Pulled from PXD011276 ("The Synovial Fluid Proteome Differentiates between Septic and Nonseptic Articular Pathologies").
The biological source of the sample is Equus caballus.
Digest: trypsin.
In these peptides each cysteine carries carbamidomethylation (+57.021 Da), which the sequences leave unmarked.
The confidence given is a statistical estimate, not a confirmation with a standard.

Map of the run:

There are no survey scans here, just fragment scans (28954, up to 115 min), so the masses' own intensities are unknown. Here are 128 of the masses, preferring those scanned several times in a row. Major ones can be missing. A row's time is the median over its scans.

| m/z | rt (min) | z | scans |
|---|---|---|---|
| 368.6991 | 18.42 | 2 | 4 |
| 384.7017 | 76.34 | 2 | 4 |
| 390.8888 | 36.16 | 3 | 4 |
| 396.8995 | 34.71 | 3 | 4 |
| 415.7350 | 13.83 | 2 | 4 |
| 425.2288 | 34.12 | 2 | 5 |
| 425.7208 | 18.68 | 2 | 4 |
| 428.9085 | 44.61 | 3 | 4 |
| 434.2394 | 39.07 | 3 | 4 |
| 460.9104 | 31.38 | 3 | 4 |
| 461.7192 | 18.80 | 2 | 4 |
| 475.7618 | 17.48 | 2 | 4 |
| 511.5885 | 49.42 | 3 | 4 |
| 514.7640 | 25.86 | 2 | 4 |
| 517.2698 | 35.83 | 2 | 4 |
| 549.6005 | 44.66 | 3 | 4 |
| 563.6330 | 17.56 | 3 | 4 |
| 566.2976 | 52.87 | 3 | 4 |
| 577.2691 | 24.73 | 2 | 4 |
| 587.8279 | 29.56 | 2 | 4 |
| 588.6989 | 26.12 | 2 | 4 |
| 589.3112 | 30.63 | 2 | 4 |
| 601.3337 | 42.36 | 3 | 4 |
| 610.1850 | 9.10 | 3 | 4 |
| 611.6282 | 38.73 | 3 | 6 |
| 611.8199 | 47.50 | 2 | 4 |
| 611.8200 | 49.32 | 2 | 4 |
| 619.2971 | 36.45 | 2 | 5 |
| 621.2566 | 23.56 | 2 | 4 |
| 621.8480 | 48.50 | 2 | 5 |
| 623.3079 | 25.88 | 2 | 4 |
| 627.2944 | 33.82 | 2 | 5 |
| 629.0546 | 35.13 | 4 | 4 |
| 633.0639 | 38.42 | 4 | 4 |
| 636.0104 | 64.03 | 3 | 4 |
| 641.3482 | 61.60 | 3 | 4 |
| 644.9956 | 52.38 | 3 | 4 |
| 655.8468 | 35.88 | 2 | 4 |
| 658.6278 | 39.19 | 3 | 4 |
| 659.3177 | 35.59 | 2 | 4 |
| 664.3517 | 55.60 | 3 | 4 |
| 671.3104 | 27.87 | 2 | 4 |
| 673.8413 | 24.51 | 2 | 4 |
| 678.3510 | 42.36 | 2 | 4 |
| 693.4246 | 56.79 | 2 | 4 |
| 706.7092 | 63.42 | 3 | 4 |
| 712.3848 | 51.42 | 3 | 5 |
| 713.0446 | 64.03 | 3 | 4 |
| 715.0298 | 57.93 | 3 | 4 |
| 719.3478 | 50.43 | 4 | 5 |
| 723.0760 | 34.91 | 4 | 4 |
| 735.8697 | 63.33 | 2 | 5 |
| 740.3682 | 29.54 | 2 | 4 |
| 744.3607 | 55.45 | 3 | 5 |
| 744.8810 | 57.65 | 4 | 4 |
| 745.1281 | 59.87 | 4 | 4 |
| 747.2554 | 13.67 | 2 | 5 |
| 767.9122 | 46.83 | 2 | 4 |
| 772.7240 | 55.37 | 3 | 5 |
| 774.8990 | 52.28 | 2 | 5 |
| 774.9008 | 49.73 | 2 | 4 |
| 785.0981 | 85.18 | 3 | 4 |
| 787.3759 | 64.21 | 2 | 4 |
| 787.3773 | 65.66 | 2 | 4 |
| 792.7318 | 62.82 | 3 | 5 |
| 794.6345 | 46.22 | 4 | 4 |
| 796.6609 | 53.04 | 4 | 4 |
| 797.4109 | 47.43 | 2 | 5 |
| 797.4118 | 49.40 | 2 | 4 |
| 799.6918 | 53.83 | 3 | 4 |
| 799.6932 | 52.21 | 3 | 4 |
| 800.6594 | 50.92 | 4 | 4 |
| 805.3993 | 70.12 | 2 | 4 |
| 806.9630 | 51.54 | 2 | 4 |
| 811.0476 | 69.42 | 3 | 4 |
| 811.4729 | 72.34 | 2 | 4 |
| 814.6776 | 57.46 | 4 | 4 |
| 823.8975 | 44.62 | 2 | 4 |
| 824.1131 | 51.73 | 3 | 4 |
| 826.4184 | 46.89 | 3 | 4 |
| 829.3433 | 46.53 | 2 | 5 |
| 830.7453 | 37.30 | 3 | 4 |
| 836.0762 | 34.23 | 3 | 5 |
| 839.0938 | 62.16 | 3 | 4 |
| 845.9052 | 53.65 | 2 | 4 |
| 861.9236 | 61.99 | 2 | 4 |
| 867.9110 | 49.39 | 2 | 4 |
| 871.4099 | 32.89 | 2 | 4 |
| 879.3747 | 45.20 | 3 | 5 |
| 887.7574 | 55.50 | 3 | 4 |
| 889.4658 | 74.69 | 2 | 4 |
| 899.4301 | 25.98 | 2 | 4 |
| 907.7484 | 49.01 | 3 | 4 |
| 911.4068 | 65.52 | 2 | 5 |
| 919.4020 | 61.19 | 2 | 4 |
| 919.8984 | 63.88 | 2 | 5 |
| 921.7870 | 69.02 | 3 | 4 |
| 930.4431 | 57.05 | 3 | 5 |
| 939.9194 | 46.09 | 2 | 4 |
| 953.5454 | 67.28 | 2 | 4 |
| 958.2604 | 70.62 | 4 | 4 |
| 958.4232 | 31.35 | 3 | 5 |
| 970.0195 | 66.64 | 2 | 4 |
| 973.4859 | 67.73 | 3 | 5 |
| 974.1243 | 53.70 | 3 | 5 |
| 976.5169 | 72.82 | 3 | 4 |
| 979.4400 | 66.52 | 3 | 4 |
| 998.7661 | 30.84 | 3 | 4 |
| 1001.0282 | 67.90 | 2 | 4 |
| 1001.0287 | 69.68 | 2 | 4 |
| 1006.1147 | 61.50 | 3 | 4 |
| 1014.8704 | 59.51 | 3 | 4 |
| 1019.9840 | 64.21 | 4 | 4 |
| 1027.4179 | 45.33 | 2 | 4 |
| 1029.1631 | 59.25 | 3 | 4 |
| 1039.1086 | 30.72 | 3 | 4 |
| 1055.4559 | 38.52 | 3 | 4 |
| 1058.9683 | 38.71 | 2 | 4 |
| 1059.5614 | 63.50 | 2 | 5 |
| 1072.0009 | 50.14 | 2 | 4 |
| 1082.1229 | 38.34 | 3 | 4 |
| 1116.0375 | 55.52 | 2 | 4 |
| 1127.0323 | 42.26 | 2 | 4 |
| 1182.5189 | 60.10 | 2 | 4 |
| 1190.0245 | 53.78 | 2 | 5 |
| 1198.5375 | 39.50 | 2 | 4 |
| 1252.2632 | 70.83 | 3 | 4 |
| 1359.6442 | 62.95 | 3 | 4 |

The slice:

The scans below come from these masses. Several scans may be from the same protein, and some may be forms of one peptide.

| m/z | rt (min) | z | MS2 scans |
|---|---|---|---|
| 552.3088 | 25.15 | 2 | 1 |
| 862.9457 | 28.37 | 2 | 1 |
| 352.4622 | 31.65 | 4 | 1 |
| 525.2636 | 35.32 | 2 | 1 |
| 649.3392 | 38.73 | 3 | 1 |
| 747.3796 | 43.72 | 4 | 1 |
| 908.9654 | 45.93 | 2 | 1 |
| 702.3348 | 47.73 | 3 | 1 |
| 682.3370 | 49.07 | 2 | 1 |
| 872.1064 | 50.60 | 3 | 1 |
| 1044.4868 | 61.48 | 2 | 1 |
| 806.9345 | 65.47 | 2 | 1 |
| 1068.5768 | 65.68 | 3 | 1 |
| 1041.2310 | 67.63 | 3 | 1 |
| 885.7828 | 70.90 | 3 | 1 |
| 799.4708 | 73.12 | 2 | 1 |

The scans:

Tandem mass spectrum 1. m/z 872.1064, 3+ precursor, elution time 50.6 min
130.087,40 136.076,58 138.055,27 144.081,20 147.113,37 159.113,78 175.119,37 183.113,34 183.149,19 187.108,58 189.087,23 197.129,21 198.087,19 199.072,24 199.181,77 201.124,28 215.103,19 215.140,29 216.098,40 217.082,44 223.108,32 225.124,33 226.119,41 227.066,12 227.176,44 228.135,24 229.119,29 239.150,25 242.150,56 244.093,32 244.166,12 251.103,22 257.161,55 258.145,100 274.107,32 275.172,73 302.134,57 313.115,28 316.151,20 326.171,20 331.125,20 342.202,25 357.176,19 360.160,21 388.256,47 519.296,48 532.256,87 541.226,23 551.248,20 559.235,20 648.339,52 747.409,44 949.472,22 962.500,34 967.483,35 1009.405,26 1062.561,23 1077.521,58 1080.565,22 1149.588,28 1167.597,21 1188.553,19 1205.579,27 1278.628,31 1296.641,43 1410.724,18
Assignment: LLDLSHSNSLSELQDSQVEMIQK
Assignment confidence: 99%
Protein: Uncharacterized protein (A0A3Q2GVX6)
Ions assigned: y1-17 = 130.087, y1 = 147.113, int LS-18 = 183.113, int SE-28 = 189.087, int SQ-18 = 198.087, int SE-18 = 199.072, a2 = 199.181, int LS = 201.124, int SQ = 216.098, int SE = 217.082, b2 = 227.176, int QV = 228.135, int LD = 229.119, int LQ = 242.150, int QD = 244.093, y2-18 = 257.161, y2-17 = 258.145, y2 = 275.172, int QDS-18 = 313.115, int DLS = 316.151, int QDS = 331.125, b3 = 342.202, int LQD = 357.176, int VEM = 360.160, y3 = 388.256, y4 = 519.296, y5 = 648.339, y6 = 747.409, b9-18 = 949.472, y8 = 962.500, b9 = 967.483, b10-18 = 1062.561, y9 = 1077.521, b10 = 1080.565, b11-18 = 1149.588, b11 = 1167.597, y10-17 = 1188.553, y10 = 1205.579, b12-18 = 1278.628, b12 = 1296.641

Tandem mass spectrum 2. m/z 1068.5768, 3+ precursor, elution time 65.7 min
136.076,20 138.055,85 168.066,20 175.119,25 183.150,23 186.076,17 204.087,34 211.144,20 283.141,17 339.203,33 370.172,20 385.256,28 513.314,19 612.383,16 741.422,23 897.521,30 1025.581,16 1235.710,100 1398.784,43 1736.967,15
Assignment: SQSAADQLLIAPANSPLQYPLQGVEVQPLR
Assignment confidence: 90%
Protein: Beta-1,4-N-acetyl-galactosaminyltransferase 1 (B4GALNT1, A0A3Q2GXU4)
Ions assigned: Imm-Y = 136.076, y1 = 175.119, int PL-28 = 183.150, int PL = 211.144, int PAN = 283.141, int PLQ = 339.203, int PANS = 370.172, y3 = 385.256, y4 = 513.314, y5 = 612.383, y6 = 741.422, y8 = 897.521, y9 = 1025.581, y11 = 1235.710, y12 = 1398.784, y15 = 1736.967

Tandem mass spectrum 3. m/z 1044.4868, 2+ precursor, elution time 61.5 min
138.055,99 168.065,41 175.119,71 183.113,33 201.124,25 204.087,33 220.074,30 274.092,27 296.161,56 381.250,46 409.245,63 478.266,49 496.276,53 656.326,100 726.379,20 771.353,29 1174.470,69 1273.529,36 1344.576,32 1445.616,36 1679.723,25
Assignment: [Gln->pyro-Glu]-QALLSFTAVCQDDGTWHR
Assignment confidence: 99%
Protein: Complement C1r subcomponent (C1R, F6Z5L1)
Ions assigned: y1 = 175.119, int LS-18 = 183.113, int LS = 201.124, b3 = 296.161, a4 = 381.250, b4 = 409.245, b5-18 = 478.266, b5 = 496.276, y5 = 656.326, b7-18 = 726.379, y6 = 771.353, y9 = 1174.470, y10 = 1273.529, y11 = 1344.576, y12 = 1445.616, y14 = 1679.723

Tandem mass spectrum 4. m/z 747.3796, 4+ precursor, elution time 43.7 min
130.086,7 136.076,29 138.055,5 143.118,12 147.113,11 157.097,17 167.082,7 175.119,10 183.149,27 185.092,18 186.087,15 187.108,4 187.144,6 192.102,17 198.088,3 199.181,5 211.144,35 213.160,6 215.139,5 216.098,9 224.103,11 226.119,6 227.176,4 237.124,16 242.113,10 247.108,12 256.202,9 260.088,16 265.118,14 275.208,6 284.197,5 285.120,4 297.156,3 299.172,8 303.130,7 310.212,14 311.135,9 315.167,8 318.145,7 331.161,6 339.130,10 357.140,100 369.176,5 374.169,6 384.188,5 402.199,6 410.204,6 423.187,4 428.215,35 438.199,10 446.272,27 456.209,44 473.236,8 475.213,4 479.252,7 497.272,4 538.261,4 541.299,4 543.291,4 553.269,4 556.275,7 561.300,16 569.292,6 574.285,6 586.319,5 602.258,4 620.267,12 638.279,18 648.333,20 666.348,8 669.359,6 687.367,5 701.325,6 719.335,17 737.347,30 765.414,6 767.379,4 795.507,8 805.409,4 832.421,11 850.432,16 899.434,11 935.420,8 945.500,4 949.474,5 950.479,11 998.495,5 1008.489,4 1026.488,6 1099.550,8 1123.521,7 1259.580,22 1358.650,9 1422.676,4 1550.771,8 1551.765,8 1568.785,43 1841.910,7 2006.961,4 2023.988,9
Assignment: YTASSQVLLPSGDVPLVCTVNHSN[Deamidated]GNKK
Assignment confidence: 98%
Protein: Ig mu chain C region (IGHM, A0A3Q2H908)
Ions assigned: y1-17 = 130.086, Imm-Y = 136.076, y1 = 147.113, int PSG-18 = 224.103, a2 = 237.124, int PSG = 242.113, b2-18 = 247.108, int SGD = 260.088, b2 = 265.118, y2 = 275.208, int SSQ-18 = 285.120, int SQV-18 = 297.156, int SSQ = 303.130, int VPL = 310.212, int SQV = 315.167, b3-18 = 318.145, int PSGD = 357.140, int GDVP = 369.176, int ASSQ = 374.169, int SSQV = 402.199, b4 = 423.187, y4 = 446.272, int PSGDV = 456.209, y5 = 561.300, b6-18 = 620.267, b6 = 638.279, y6 = 648.333, b7-18 = 719.335, b7 = 737.347, y7-18 = 767.379, b8-18 = 832.421, b8 = 850.432, y8 = 899.434, b9-18 = 945.500, y9 = 998.495, y10 = 1099.550, y11 = 1259.580, y12 = 1358.650, y14-18 = 1550.771, y14-17 = 1551.765, y14 = 1568.785, y19-17 = 2006.961, y19 = 2023.988

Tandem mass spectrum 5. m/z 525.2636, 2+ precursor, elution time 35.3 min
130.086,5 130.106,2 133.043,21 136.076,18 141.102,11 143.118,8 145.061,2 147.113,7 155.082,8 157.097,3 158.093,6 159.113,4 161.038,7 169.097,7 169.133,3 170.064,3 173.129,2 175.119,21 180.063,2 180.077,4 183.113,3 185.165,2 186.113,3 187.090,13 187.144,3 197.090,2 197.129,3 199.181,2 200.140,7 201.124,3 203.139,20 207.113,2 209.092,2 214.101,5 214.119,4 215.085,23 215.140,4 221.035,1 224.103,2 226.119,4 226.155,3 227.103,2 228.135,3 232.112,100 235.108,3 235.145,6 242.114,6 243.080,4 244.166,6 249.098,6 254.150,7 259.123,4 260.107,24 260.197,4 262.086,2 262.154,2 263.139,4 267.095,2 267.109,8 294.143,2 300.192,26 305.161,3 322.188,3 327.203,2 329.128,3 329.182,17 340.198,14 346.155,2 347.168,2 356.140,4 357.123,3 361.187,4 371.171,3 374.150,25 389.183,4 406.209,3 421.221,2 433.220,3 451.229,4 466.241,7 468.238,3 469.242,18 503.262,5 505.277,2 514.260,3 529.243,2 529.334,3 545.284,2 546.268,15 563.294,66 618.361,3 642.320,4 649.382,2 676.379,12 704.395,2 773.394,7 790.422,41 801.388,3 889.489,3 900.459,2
Assignment: CVNLPGSFR
Assignment confidence: 99%
Protein: EGF-containing fibulin-like extracellular matrix protein 2 (EFEMP2, A0A5F5PL54)
Ions assigned: a1 = 133.043, int GS = 145.061, int PG = 155.082, y1-17 = 158.093, y1 = 175.119, int NL-28 = 200.140, int SF-28 = 207.113, int VN = 214.119, int PGS-18 = 224.103, int NL = 228.135, a2 = 232.112, int SF = 235.108, int PGS = 242.114, b2 = 260.107, y2-17 = 305.161, y2 = 322.188, int VNL = 327.203, a3 = 346.155, b3-18 = 356.140, b3-17 = 357.123, b3 = 374.150, int PGSF = 389.183, y4 = 466.241, y5-18 = 545.284, y5-17 = 546.268, y5 = 563.294, y6 = 676.379, y7-17 = 773.394, y7 = 790.422, y8 = 889.489

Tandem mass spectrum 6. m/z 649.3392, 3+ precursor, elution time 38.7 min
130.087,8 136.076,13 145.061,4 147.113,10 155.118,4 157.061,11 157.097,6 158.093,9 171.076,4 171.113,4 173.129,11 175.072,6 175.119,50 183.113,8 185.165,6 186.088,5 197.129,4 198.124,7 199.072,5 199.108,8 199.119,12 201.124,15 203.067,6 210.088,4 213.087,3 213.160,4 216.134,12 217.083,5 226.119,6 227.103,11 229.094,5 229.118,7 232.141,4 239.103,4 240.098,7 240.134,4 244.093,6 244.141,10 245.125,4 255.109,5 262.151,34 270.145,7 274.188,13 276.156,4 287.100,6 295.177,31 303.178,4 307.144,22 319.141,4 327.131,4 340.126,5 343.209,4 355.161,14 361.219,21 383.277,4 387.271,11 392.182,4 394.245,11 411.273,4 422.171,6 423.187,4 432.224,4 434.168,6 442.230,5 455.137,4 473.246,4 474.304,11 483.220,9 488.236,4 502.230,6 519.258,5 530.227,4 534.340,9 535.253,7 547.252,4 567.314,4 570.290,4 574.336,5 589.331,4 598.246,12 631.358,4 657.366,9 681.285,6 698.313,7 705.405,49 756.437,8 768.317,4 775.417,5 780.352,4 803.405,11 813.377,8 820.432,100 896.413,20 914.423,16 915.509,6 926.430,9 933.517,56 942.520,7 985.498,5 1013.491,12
Assignment: KSPEQQDTVLN[Deamidated]GNFIVR
Assignment confidence: 99%
Protein: Inter-alpha-trypsin inhibitor heavy chain 4 (ITIH4, A0A3Q2H3F6)
Ions assigned: b3^2 = 157.097, y1-17 = 158.093, int TV-28 = 173.129, y1 = 175.119, int TV-18 = 183.113, int VL-28 = 185.165, b2-18 = 198.124, int DT-18 = 199.072, b2-17 = 199.108, int TV = 201.124, int VL = 213.160, b2 = 216.134, int DT = 217.083, int PE = 227.103, int LN[Deamidated] = 229.118, int QD = 244.093, y2 = 274.188, int N[Deamidated]GN = 287.100, b3-18 = 295.177, int GNF = 319.141, int PEQ = 355.161, y3 = 387.271, int GNFI = 432.224, int N[Deamidated]GNF = 434.168, b4 = 442.230, int PEQQ = 483.220, y4 = 534.340, y10^2 = 567.314, b5 = 570.290, int PEQQD = 598.246, y5-17 = 631.358, y6 = 705.405, y7-17 = 803.405, b7 = 813.377, y7 = 820.432, b8-18 = 896.413, b8 = 914.423, y8 = 933.517, a9 = 985.498, b9 = 1013.491

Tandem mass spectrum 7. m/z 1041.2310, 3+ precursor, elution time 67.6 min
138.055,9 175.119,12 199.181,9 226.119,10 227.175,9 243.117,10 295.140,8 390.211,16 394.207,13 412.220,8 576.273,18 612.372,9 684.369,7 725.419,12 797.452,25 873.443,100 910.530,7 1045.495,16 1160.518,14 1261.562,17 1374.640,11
Assignment: ANKQELLPAGSVSLIILLTDGDPTVGETNR
Assignment confidence: 90%
Protein: Inter-alpha-trypsin inhibitor heavy chain 4 (ITIH4, A0A3Q2H3F6)
Ions assigned: y1 = 175.119, int LL-28 = 199.181, int PAG = 226.119, int LL = 227.175, y3 = 390.211, int PAGSV = 412.220, y5 = 576.273, b6 = 684.369, b7 = 797.452, y8 = 873.443, y10 = 1045.495, y11 = 1160.518, y12 = 1261.562, y13 = 1374.640

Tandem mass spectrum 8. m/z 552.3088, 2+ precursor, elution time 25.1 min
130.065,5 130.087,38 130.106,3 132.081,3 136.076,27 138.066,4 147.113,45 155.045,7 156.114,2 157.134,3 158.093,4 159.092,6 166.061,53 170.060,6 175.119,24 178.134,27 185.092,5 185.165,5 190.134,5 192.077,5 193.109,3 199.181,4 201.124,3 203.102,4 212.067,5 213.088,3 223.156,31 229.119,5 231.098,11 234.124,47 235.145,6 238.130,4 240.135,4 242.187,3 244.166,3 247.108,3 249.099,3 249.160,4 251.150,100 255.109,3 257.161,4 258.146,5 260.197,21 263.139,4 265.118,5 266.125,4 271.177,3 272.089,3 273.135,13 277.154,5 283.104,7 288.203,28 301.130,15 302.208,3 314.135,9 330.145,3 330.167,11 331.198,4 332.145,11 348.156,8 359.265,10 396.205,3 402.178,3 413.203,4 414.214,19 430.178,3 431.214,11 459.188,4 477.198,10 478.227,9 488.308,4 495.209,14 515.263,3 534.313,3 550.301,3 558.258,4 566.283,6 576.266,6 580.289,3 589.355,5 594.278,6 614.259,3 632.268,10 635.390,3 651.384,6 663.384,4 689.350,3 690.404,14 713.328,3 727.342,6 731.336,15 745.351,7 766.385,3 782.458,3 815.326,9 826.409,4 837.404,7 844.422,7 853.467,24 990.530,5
Assignment: LHYTTEVIK
Assignment confidence: 99%
Protein: Complement C1r subcomponent (C1R, F6Z5L1)
Ions assigned: y1-17 = 130.087, Imm-Y = 136.076, y1 = 147.113, a2 = 223.156, y2-18 = 242.187, b2 = 251.150, y2 = 260.197, int TTE-18 = 314.135, int TEV = 330.167, int TTE = 332.145, y3 = 359.265, b3-18 = 396.205, int HYT = 402.178, b3 = 414.214, int TTEV = 431.214, y4 = 488.308, int YTTE = 495.209, b4 = 515.263, y5 = 589.355, y6 = 690.404, b6-18 = 727.342, b6 = 745.351, b7-18 = 826.409, b7 = 844.422, y7 = 853.467, y8 = 990.530

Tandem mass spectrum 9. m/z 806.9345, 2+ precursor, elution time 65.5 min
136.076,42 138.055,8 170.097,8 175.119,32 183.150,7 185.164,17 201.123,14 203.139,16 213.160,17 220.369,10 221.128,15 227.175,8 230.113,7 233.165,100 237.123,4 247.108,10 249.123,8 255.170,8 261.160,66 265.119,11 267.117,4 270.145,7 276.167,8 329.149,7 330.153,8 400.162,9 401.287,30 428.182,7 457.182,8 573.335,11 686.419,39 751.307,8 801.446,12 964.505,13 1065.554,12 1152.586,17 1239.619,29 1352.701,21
Assignment: LFLSSTYDLGDILR
Assignment confidence: 99%
Protein: Corticosteroid-binding globulin (SERPINA6, F7DRS2)
Ions assigned: Imm-Y = 136.076, y1 = 175.119, int LS = 201.123, int IL = 227.175, a2 = 233.165, int TY-28 = 237.123, int TY-18 = 247.108, b2 = 261.160, int TY = 265.119, y3 = 401.287, y5 = 573.335, y6 = 686.419, y7 = 801.446, y8 = 964.505, y9 = 1065.554, y10 = 1152.586, y11 = 1239.619, y12 = 1352.701

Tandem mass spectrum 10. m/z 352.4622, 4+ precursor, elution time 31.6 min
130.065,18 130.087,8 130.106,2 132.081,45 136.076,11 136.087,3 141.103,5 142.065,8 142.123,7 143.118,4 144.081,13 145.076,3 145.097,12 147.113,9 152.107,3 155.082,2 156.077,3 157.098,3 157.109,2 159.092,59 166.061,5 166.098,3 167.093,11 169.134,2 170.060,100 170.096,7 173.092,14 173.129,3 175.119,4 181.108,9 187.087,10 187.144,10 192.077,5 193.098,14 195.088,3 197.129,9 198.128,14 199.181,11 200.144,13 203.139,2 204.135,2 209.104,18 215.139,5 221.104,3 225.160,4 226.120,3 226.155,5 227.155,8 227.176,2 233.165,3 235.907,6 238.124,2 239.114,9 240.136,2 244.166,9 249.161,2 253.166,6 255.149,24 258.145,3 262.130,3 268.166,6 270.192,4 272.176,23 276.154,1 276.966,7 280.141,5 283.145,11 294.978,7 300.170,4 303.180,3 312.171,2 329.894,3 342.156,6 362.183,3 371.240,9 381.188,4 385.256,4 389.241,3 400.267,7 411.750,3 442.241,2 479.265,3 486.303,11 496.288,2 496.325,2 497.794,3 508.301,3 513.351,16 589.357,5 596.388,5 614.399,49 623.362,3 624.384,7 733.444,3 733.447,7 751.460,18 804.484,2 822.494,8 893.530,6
Assignment: WILTAAHTLRPK
Assignment confidence: 99%
Protein: Complement C1r subcomponent (C1R, F6Z5L1)
Ions assigned: y1-17 = 130.087, y1 = 147.113, Imm-W = 159.092, y2-18 = 226.155, y2 = 244.166, a2 = 272.176, int AAH = 280.141, b2 = 300.170, int TLR = 371.240, int TAAH = 381.188, a3 = 385.256, y3 = 400.267, y7^2 = 411.750, b4-18 = 496.288, y4-17 = 496.325, y9^2 = 497.794, int HTLR = 508.301, y4 = 513.351, y5-18 = 596.388, y5 = 614.399, y6-18 = 733.447, y6 = 751.460, y7-18 = 804.484, y7 = 822.494, y8 = 893.530

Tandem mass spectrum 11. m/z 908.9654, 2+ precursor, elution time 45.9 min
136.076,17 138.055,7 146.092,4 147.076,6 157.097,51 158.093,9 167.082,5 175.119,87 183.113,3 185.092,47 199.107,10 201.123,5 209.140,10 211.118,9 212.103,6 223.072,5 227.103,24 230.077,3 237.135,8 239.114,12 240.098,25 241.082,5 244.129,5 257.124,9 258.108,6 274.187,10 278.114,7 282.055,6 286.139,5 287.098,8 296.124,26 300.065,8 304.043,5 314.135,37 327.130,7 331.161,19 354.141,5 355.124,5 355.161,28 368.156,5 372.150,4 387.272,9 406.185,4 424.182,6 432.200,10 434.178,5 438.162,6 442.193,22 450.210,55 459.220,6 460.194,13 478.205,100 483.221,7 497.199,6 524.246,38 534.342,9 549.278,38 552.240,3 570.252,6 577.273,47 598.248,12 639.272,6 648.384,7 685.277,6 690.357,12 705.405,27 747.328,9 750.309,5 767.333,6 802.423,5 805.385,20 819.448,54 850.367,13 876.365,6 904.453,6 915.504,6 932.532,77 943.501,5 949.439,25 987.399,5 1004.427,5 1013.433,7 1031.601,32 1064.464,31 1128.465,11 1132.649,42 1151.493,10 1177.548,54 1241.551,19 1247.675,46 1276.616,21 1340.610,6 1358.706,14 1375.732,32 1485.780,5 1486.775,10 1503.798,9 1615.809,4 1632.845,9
Compared with scan 6, this peptide measures about 129.08 Da lighter. The peaks in common include that scan's y1, y2, y3, y4 and y6.
Assignment: SPEQQDTVLNGNFIVR
Assignment confidence: 99%
Protein: Inter-alpha-trypsin inhibitor heavy chain 4 (ITIH4, A0A3Q2H3F6)
Ions assigned: a2 = 157.097, y1-17 = 158.093, b2-18 = 167.082, y1 = 175.119, int TV-18 = 183.113, b2 = 185.092, int PE-28 = 199.107, int TV = 201.123, int PE = 227.103, int EQ-18 = 240.098, int QQ = 257.124, int EQ = 258.108, y2 = 274.187, a3 = 286.139, b3-18 = 296.124, b3 = 314.135, int PEQ = 355.161, int QQD = 372.150, y3 = 387.272, b4-18 = 424.182, b4 = 442.193, int PEQQ = 483.221, y4 = 534.342, b5-18 = 552.240, b5 = 570.252, int PEQQD = 598.248, y5 = 648.384, b6 = 685.277, y6 = 705.405, y7-17 = 802.423, y7 = 819.448, y8-17 = 915.504, y8 = 932.532, y9 = 1031.601, y10 = 1132.649, y11 = 1247.675, y12-17 = 1358.706, y12 = 1375.732, y13-18 = 1485.780, y13-17 = 1486.775, y13 = 1503.798, y14-17 = 1615.809, y14 = 1632.845

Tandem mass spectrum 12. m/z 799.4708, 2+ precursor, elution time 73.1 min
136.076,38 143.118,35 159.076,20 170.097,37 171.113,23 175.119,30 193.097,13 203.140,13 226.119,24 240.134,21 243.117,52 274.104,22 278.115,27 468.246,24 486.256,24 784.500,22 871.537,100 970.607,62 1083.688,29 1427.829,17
Assignment: AVSADALVSALQLLAR
Assignment confidence: 90%
Protein: Timeless circadian regulator (APOF, F7B504)
Ions assigned: a2 = 143.118, int SA = 159.076, b2 = 171.113, y1 = 175.119, b3-18 = 240.134, int SAD = 274.104, y7 = 784.500, y8 = 871.537, y9 = 970.607, y10 = 1083.688, y14 = 1427.829

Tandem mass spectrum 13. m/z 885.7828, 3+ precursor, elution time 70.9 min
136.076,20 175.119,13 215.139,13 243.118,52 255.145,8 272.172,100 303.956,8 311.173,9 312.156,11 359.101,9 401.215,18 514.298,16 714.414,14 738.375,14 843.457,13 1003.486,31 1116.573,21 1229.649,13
Assignment: ELSLAGNALGDEGAQLLCESLLEPR
Assignment confidence: 90%
Protein: Ribonuclease inhibitor (RNH1, A0A3Q2GW51)
Ions assigned: y1 = 175.119, a2 = 215.139, y2-17 = 255.145, y2 = 272.172, b3-18 = 312.156, y3 = 401.215, y4 = 514.298, y6 = 714.414, b8-18 = 738.375, y7 = 843.457, y8 = 1003.486, y9 = 1116.573, y10 = 1229.649

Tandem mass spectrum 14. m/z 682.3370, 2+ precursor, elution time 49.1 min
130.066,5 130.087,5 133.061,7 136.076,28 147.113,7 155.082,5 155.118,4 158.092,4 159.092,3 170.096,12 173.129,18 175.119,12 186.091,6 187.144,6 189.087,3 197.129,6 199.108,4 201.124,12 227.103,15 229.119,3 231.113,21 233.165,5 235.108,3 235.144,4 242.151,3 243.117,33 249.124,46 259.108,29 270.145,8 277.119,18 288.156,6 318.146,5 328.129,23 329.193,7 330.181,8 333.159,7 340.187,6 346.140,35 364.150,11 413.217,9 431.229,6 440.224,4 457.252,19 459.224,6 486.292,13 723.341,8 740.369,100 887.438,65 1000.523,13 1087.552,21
Assignment: EFSLFGPEQGPR
Assignment confidence: 99%
Protein: Uncharacterized protein (A0A3Q2GVX6)
Ions assigned: int GP = 155.082, y1-17 = 158.092, int SL-28 = 173.129, y1 = 175.119, int PE-28 = 199.108, int SL = 201.124, int PE = 227.103, int FS = 235.108, a2 = 249.124, b2-18 = 259.108, b2 = 277.119, y3 = 329.193, b3-18 = 346.140, b3 = 364.150, y4-17 = 440.224, y4 = 457.252, b4-18 = 459.224, y7-17 = 723.341, y7 = 740.369, y8 = 887.438, y9 = 1000.523, y10 = 1087.552

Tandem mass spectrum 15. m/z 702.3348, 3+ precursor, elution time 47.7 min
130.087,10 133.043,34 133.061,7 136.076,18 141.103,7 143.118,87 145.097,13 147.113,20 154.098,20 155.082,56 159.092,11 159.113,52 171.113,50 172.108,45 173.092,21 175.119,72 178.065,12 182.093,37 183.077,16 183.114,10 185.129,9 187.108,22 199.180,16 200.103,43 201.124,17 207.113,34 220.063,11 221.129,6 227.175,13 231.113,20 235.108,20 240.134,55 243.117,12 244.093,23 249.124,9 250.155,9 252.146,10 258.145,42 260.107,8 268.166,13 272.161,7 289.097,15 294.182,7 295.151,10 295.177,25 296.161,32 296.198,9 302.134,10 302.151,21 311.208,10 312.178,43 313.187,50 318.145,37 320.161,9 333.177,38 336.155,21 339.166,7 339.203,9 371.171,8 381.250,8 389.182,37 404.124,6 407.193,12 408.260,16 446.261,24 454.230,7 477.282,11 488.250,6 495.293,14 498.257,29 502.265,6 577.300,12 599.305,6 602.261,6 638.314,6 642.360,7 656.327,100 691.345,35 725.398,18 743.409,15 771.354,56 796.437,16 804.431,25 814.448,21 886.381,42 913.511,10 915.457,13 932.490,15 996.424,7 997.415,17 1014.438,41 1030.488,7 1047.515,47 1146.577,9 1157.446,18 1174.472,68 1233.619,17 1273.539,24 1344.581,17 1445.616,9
Against scan 3, the neutral mass is about 17.02 Da heavier. Recurring here: scan 3's y1, y5, y6, y9, y10, y11 and y12. Shifted by that mass: scan 3's b3 to 313.187.
Assignment: QALLSFTAVCQDDGTWHR
Assignment confidence: 99%
Protein: Complement C1r subcomponent (C1R, F6Z5L1)
Ions assigned: Imm-C(cam) = 133.043, int AV-28 = 143.118, int TA-28 = 145.097, int TA-18 = 155.082, Imm-W = 159.092, int AV = 171.113, a2 = 172.108, int TA = 173.092, y1 = 175.119, b2-18 = 182.093, b2-17 = 183.077, int LS-18 = 183.114, int AL = 185.129, int LL-28 = 199.180, b2 = 200.103, int LS = 201.124, int SF-28 = 207.113, int FT-28 = 221.129, int LL = 227.175, int FT-18 = 231.113, int SF = 235.108, int QD = 244.093, int FT = 249.124, int VC = 260.107, int TAV = 272.161, int CQ = 289.097, y2-17 = 295.151, b3-18 = 295.177, b3-17 = 296.161, int FTA-18 = 302.151, y2 = 312.178, b3 = 313.187, int SFT-18 = 318.145, int FTA = 320.161, int SFT = 336.155, int CQD = 404.124, int SFTA = 407.193, b4-18 = 408.260, b5-18 = 495.293, y3 = 498.257, y4 = 599.305, y5-18 = 638.314, b6-18 = 642.360, y5 = 656.327, b7-18 = 743.409, y6 = 771.354, b8-18 = 814.448, y7 = 886.381, b9-18 = 913.511, y8-18 = 996.424, y8-17 = 997.415, y8 = 1014.438, y9-17 = 1157.446, y9 = 1174.472, y10 = 1273.539, y11 = 1344.581, y12 = 1445.616

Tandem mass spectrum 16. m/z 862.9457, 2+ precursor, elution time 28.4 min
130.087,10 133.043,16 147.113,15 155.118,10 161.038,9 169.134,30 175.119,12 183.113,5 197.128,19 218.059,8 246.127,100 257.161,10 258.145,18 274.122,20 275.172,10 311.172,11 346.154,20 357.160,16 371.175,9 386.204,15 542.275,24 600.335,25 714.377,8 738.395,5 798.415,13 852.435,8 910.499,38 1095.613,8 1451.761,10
Assignment: CLPVCGKPVNPVEQK
Assignment confidence: 99%
Protein: Complement C1r subcomponent (C1R, F6Z5L1)
Ions assigned: y1-17 = 130.087, a1 = 133.043, y1 = 147.113, int PV-28 = 169.134, int PV = 197.128, int CG = 218.059, a2 = 246.127, y2-18 = 257.161, y2-17 = 258.145, b2 = 274.122, y2 = 275.172, int PVN = 311.172, int CGK = 346.154, int PVC = 357.160, b3 = 371.175, y3-18 = 386.204, int PVCGK = 542.275, y5 = 600.335, y6 = 714.377, y8 = 910.499, y10 = 1095.613, y13 = 1451.761

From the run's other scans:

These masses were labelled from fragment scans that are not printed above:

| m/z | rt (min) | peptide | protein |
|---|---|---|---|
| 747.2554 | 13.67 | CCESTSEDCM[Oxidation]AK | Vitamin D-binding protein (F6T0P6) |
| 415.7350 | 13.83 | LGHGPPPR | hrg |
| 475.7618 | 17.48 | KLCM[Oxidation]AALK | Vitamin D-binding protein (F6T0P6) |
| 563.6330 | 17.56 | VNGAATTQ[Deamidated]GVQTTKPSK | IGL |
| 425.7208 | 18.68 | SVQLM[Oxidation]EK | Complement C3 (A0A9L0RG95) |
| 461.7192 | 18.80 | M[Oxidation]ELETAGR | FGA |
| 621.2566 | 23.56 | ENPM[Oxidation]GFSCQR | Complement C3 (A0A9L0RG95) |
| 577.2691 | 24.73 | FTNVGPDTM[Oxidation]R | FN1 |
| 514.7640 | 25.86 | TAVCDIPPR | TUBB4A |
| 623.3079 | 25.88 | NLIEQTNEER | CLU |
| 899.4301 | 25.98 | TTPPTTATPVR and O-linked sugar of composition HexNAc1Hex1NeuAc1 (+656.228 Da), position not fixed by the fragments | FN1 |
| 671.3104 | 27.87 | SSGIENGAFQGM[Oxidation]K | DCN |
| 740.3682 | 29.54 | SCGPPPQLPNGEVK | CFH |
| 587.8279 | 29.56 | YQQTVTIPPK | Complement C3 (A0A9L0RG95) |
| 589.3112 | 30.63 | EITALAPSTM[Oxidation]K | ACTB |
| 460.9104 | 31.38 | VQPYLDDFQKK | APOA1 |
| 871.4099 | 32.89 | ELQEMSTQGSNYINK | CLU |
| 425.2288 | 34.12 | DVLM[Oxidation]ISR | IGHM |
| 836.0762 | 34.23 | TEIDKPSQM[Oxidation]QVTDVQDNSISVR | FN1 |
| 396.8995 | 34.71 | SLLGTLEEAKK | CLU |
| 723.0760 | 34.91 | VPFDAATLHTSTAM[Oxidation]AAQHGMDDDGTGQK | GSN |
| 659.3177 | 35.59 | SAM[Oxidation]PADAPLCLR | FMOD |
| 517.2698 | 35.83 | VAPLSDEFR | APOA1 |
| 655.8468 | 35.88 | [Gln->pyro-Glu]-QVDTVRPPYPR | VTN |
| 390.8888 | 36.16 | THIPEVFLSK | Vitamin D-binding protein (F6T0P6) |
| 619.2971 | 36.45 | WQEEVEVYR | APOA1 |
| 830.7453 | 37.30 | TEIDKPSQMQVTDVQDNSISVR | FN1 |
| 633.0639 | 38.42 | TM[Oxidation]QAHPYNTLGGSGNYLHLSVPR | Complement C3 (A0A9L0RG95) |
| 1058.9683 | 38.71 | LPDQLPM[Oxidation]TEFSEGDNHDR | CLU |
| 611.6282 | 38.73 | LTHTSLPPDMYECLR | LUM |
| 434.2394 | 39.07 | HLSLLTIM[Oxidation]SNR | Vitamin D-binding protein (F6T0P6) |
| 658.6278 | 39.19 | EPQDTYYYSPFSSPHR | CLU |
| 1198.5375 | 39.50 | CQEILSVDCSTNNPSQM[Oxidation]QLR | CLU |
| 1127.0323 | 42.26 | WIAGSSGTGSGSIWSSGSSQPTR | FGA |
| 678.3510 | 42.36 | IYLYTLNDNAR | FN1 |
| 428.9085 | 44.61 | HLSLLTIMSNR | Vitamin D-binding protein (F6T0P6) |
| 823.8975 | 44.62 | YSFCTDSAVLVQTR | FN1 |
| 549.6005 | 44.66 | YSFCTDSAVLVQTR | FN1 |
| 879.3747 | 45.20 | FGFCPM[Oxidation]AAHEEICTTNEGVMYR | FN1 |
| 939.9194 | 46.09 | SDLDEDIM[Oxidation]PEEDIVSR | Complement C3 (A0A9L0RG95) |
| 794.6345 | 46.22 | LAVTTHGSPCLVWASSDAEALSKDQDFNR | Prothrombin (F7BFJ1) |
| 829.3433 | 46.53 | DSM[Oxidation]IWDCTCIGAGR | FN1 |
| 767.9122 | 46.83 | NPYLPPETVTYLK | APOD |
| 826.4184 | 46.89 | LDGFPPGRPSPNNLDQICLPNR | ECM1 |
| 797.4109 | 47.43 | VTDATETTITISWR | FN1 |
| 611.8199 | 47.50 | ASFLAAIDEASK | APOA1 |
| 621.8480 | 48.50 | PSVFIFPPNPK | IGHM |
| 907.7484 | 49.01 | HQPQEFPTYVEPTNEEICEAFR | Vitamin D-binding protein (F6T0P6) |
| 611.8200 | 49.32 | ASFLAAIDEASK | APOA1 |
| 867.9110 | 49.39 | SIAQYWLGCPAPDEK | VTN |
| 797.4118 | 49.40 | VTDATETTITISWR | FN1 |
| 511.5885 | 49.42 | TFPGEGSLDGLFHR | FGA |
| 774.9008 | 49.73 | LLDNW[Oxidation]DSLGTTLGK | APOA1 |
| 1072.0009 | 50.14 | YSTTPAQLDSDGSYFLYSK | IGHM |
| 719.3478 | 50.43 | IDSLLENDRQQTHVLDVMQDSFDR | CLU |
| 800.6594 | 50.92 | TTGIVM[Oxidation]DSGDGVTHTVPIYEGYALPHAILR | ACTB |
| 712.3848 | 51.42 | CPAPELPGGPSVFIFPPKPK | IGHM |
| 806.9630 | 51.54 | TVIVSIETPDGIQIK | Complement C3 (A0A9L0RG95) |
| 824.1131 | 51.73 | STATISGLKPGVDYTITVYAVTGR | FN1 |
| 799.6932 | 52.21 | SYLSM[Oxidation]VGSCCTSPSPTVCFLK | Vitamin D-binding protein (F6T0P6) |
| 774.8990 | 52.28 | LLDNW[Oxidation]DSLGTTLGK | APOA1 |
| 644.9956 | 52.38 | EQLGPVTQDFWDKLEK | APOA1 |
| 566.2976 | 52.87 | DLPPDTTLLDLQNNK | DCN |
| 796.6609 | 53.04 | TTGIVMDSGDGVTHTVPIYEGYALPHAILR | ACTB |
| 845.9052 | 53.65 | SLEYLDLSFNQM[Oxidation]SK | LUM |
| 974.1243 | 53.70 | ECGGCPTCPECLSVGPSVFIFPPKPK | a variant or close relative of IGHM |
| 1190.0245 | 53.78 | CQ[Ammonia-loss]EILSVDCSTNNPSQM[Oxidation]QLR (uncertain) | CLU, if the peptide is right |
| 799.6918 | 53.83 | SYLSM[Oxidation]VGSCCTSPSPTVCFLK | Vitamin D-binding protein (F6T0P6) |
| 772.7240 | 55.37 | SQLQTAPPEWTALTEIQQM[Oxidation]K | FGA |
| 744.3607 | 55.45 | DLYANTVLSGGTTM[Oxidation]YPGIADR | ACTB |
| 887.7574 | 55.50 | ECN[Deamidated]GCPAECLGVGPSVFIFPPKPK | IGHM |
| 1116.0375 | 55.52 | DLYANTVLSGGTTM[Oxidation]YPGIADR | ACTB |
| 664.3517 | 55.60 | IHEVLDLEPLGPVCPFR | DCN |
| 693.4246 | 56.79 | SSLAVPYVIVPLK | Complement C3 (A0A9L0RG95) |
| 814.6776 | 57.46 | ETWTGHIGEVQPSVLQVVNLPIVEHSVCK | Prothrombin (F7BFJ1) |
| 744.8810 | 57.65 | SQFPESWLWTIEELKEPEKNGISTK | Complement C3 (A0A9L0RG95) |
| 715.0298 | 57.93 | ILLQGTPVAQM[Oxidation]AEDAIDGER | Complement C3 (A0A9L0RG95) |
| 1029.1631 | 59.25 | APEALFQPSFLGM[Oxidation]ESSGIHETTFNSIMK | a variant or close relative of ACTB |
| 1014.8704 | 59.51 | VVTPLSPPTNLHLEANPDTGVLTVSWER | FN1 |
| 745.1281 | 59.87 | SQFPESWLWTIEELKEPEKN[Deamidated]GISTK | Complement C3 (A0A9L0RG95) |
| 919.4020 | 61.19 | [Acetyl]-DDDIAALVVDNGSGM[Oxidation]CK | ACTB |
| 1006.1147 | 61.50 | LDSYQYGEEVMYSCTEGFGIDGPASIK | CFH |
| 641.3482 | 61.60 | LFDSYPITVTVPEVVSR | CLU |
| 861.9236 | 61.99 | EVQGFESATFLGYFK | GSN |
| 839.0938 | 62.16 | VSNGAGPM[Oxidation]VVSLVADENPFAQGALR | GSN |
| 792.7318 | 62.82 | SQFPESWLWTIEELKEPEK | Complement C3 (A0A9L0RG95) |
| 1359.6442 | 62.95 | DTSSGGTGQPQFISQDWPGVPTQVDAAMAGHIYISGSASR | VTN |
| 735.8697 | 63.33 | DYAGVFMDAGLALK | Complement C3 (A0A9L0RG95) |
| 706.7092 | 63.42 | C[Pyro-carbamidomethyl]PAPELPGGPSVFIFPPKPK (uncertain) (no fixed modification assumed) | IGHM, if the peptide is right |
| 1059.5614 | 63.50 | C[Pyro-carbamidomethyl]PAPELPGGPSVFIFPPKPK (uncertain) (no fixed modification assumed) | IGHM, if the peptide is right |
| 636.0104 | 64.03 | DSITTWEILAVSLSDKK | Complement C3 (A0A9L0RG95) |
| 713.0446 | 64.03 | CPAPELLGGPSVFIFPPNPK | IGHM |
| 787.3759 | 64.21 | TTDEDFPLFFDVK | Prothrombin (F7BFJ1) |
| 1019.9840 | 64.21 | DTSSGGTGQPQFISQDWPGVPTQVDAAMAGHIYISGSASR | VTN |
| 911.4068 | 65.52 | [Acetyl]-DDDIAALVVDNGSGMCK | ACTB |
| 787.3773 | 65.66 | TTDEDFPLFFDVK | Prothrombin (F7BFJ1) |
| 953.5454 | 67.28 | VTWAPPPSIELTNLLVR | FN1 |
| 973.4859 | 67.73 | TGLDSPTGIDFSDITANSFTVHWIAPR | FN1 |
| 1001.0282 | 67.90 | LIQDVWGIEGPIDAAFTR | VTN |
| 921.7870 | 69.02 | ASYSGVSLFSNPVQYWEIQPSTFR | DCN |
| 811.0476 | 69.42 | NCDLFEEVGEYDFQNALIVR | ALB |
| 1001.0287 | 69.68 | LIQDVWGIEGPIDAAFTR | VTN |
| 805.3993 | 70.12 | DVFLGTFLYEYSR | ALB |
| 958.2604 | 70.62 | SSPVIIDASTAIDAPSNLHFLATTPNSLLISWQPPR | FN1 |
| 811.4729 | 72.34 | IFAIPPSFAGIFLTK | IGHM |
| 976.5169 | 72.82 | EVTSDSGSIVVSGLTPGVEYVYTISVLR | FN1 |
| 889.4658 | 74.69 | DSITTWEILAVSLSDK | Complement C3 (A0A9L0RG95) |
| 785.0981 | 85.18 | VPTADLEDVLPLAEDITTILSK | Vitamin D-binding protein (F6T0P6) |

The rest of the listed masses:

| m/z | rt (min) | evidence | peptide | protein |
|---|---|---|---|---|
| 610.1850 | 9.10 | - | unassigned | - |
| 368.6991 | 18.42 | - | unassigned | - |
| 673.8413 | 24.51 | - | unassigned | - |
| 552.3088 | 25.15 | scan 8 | LHYTTEVIK | C1R |
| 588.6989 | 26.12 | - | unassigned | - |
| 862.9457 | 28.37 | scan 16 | CLPVCGKPVNPVEQK | C1R |
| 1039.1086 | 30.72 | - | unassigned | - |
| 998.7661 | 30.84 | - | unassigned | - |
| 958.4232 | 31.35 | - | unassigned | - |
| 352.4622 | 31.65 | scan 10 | WILTAAHTLRPK | C1R |
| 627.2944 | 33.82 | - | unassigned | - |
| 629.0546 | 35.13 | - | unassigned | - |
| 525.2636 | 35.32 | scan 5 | CVNLPGSFR | EFEMP2 |
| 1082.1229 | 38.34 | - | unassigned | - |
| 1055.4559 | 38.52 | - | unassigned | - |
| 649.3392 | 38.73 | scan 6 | KSPEQQDTVLN[Deamidated]GNFIVR | ITIH4 |
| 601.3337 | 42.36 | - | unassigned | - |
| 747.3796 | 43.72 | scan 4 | YTASSQVLLPSGDVPLVCTVNHSN[Deamidated]GNKK | IGHM |
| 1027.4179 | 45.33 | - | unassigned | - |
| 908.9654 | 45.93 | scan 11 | SPEQQDTVLNGNFIVR | ITIH4 |
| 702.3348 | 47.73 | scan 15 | QALLSFTAVCQDDGTWHR | C1R |
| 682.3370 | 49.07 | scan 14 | EFSLFGPEQGPR | Uncharacterized protein (A0A3Q2GVX6) |
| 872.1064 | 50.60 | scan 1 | LLDLSHSNSLSELQDSQVEMIQK | Uncharacterized protein (A0A3Q2GVX6) |
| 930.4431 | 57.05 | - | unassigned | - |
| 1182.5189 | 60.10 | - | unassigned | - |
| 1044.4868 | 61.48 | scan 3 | [Gln->pyro-Glu]-QALLSFTAVCQDDGTWHR | C1R |
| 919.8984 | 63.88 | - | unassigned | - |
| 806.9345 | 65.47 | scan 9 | LFLSSTYDLGDILR | SERPINA6 |
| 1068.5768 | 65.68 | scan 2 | SQSAADQLLIAPANSPLQYPLQGVEVQPLR | B4GALNT1 |
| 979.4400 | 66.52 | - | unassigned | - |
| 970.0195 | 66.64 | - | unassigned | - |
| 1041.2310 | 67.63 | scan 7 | ANKQELLPAGSVSLIILLTDGDPTVGETNR | ITIH4 |
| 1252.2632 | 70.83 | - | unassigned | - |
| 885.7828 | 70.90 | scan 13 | ELSLAGNALGDEGAQLLCESLLEPR | RNH1 |
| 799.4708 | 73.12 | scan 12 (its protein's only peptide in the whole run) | AVSADALVSALQLLAR | APOF (rests on one peptide) |
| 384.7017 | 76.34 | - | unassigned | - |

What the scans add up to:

- Scans 1 and 14: 2 peptides of Uncharacterized protein (A0A3Q2GVX6). These scans cover residues 78-100 and 216-227 of its 346 residues.
- Scans 3, 8, 10, 15 and 16: 4 peptides of Complement C1r subcomponent (C1R, F6Z5L1). These scans cover residues 301-309, 350-367, 448-462 and 497-508 of its 706 residues.
- Scans 6, 7 and 11: 3 peptides of Inter-alpha-trypsin inhibitor heavy chain 4 (ITIH4, A0A3Q2H3F6). These scans cover residues 300-316 and 442-471 of its 984 residues.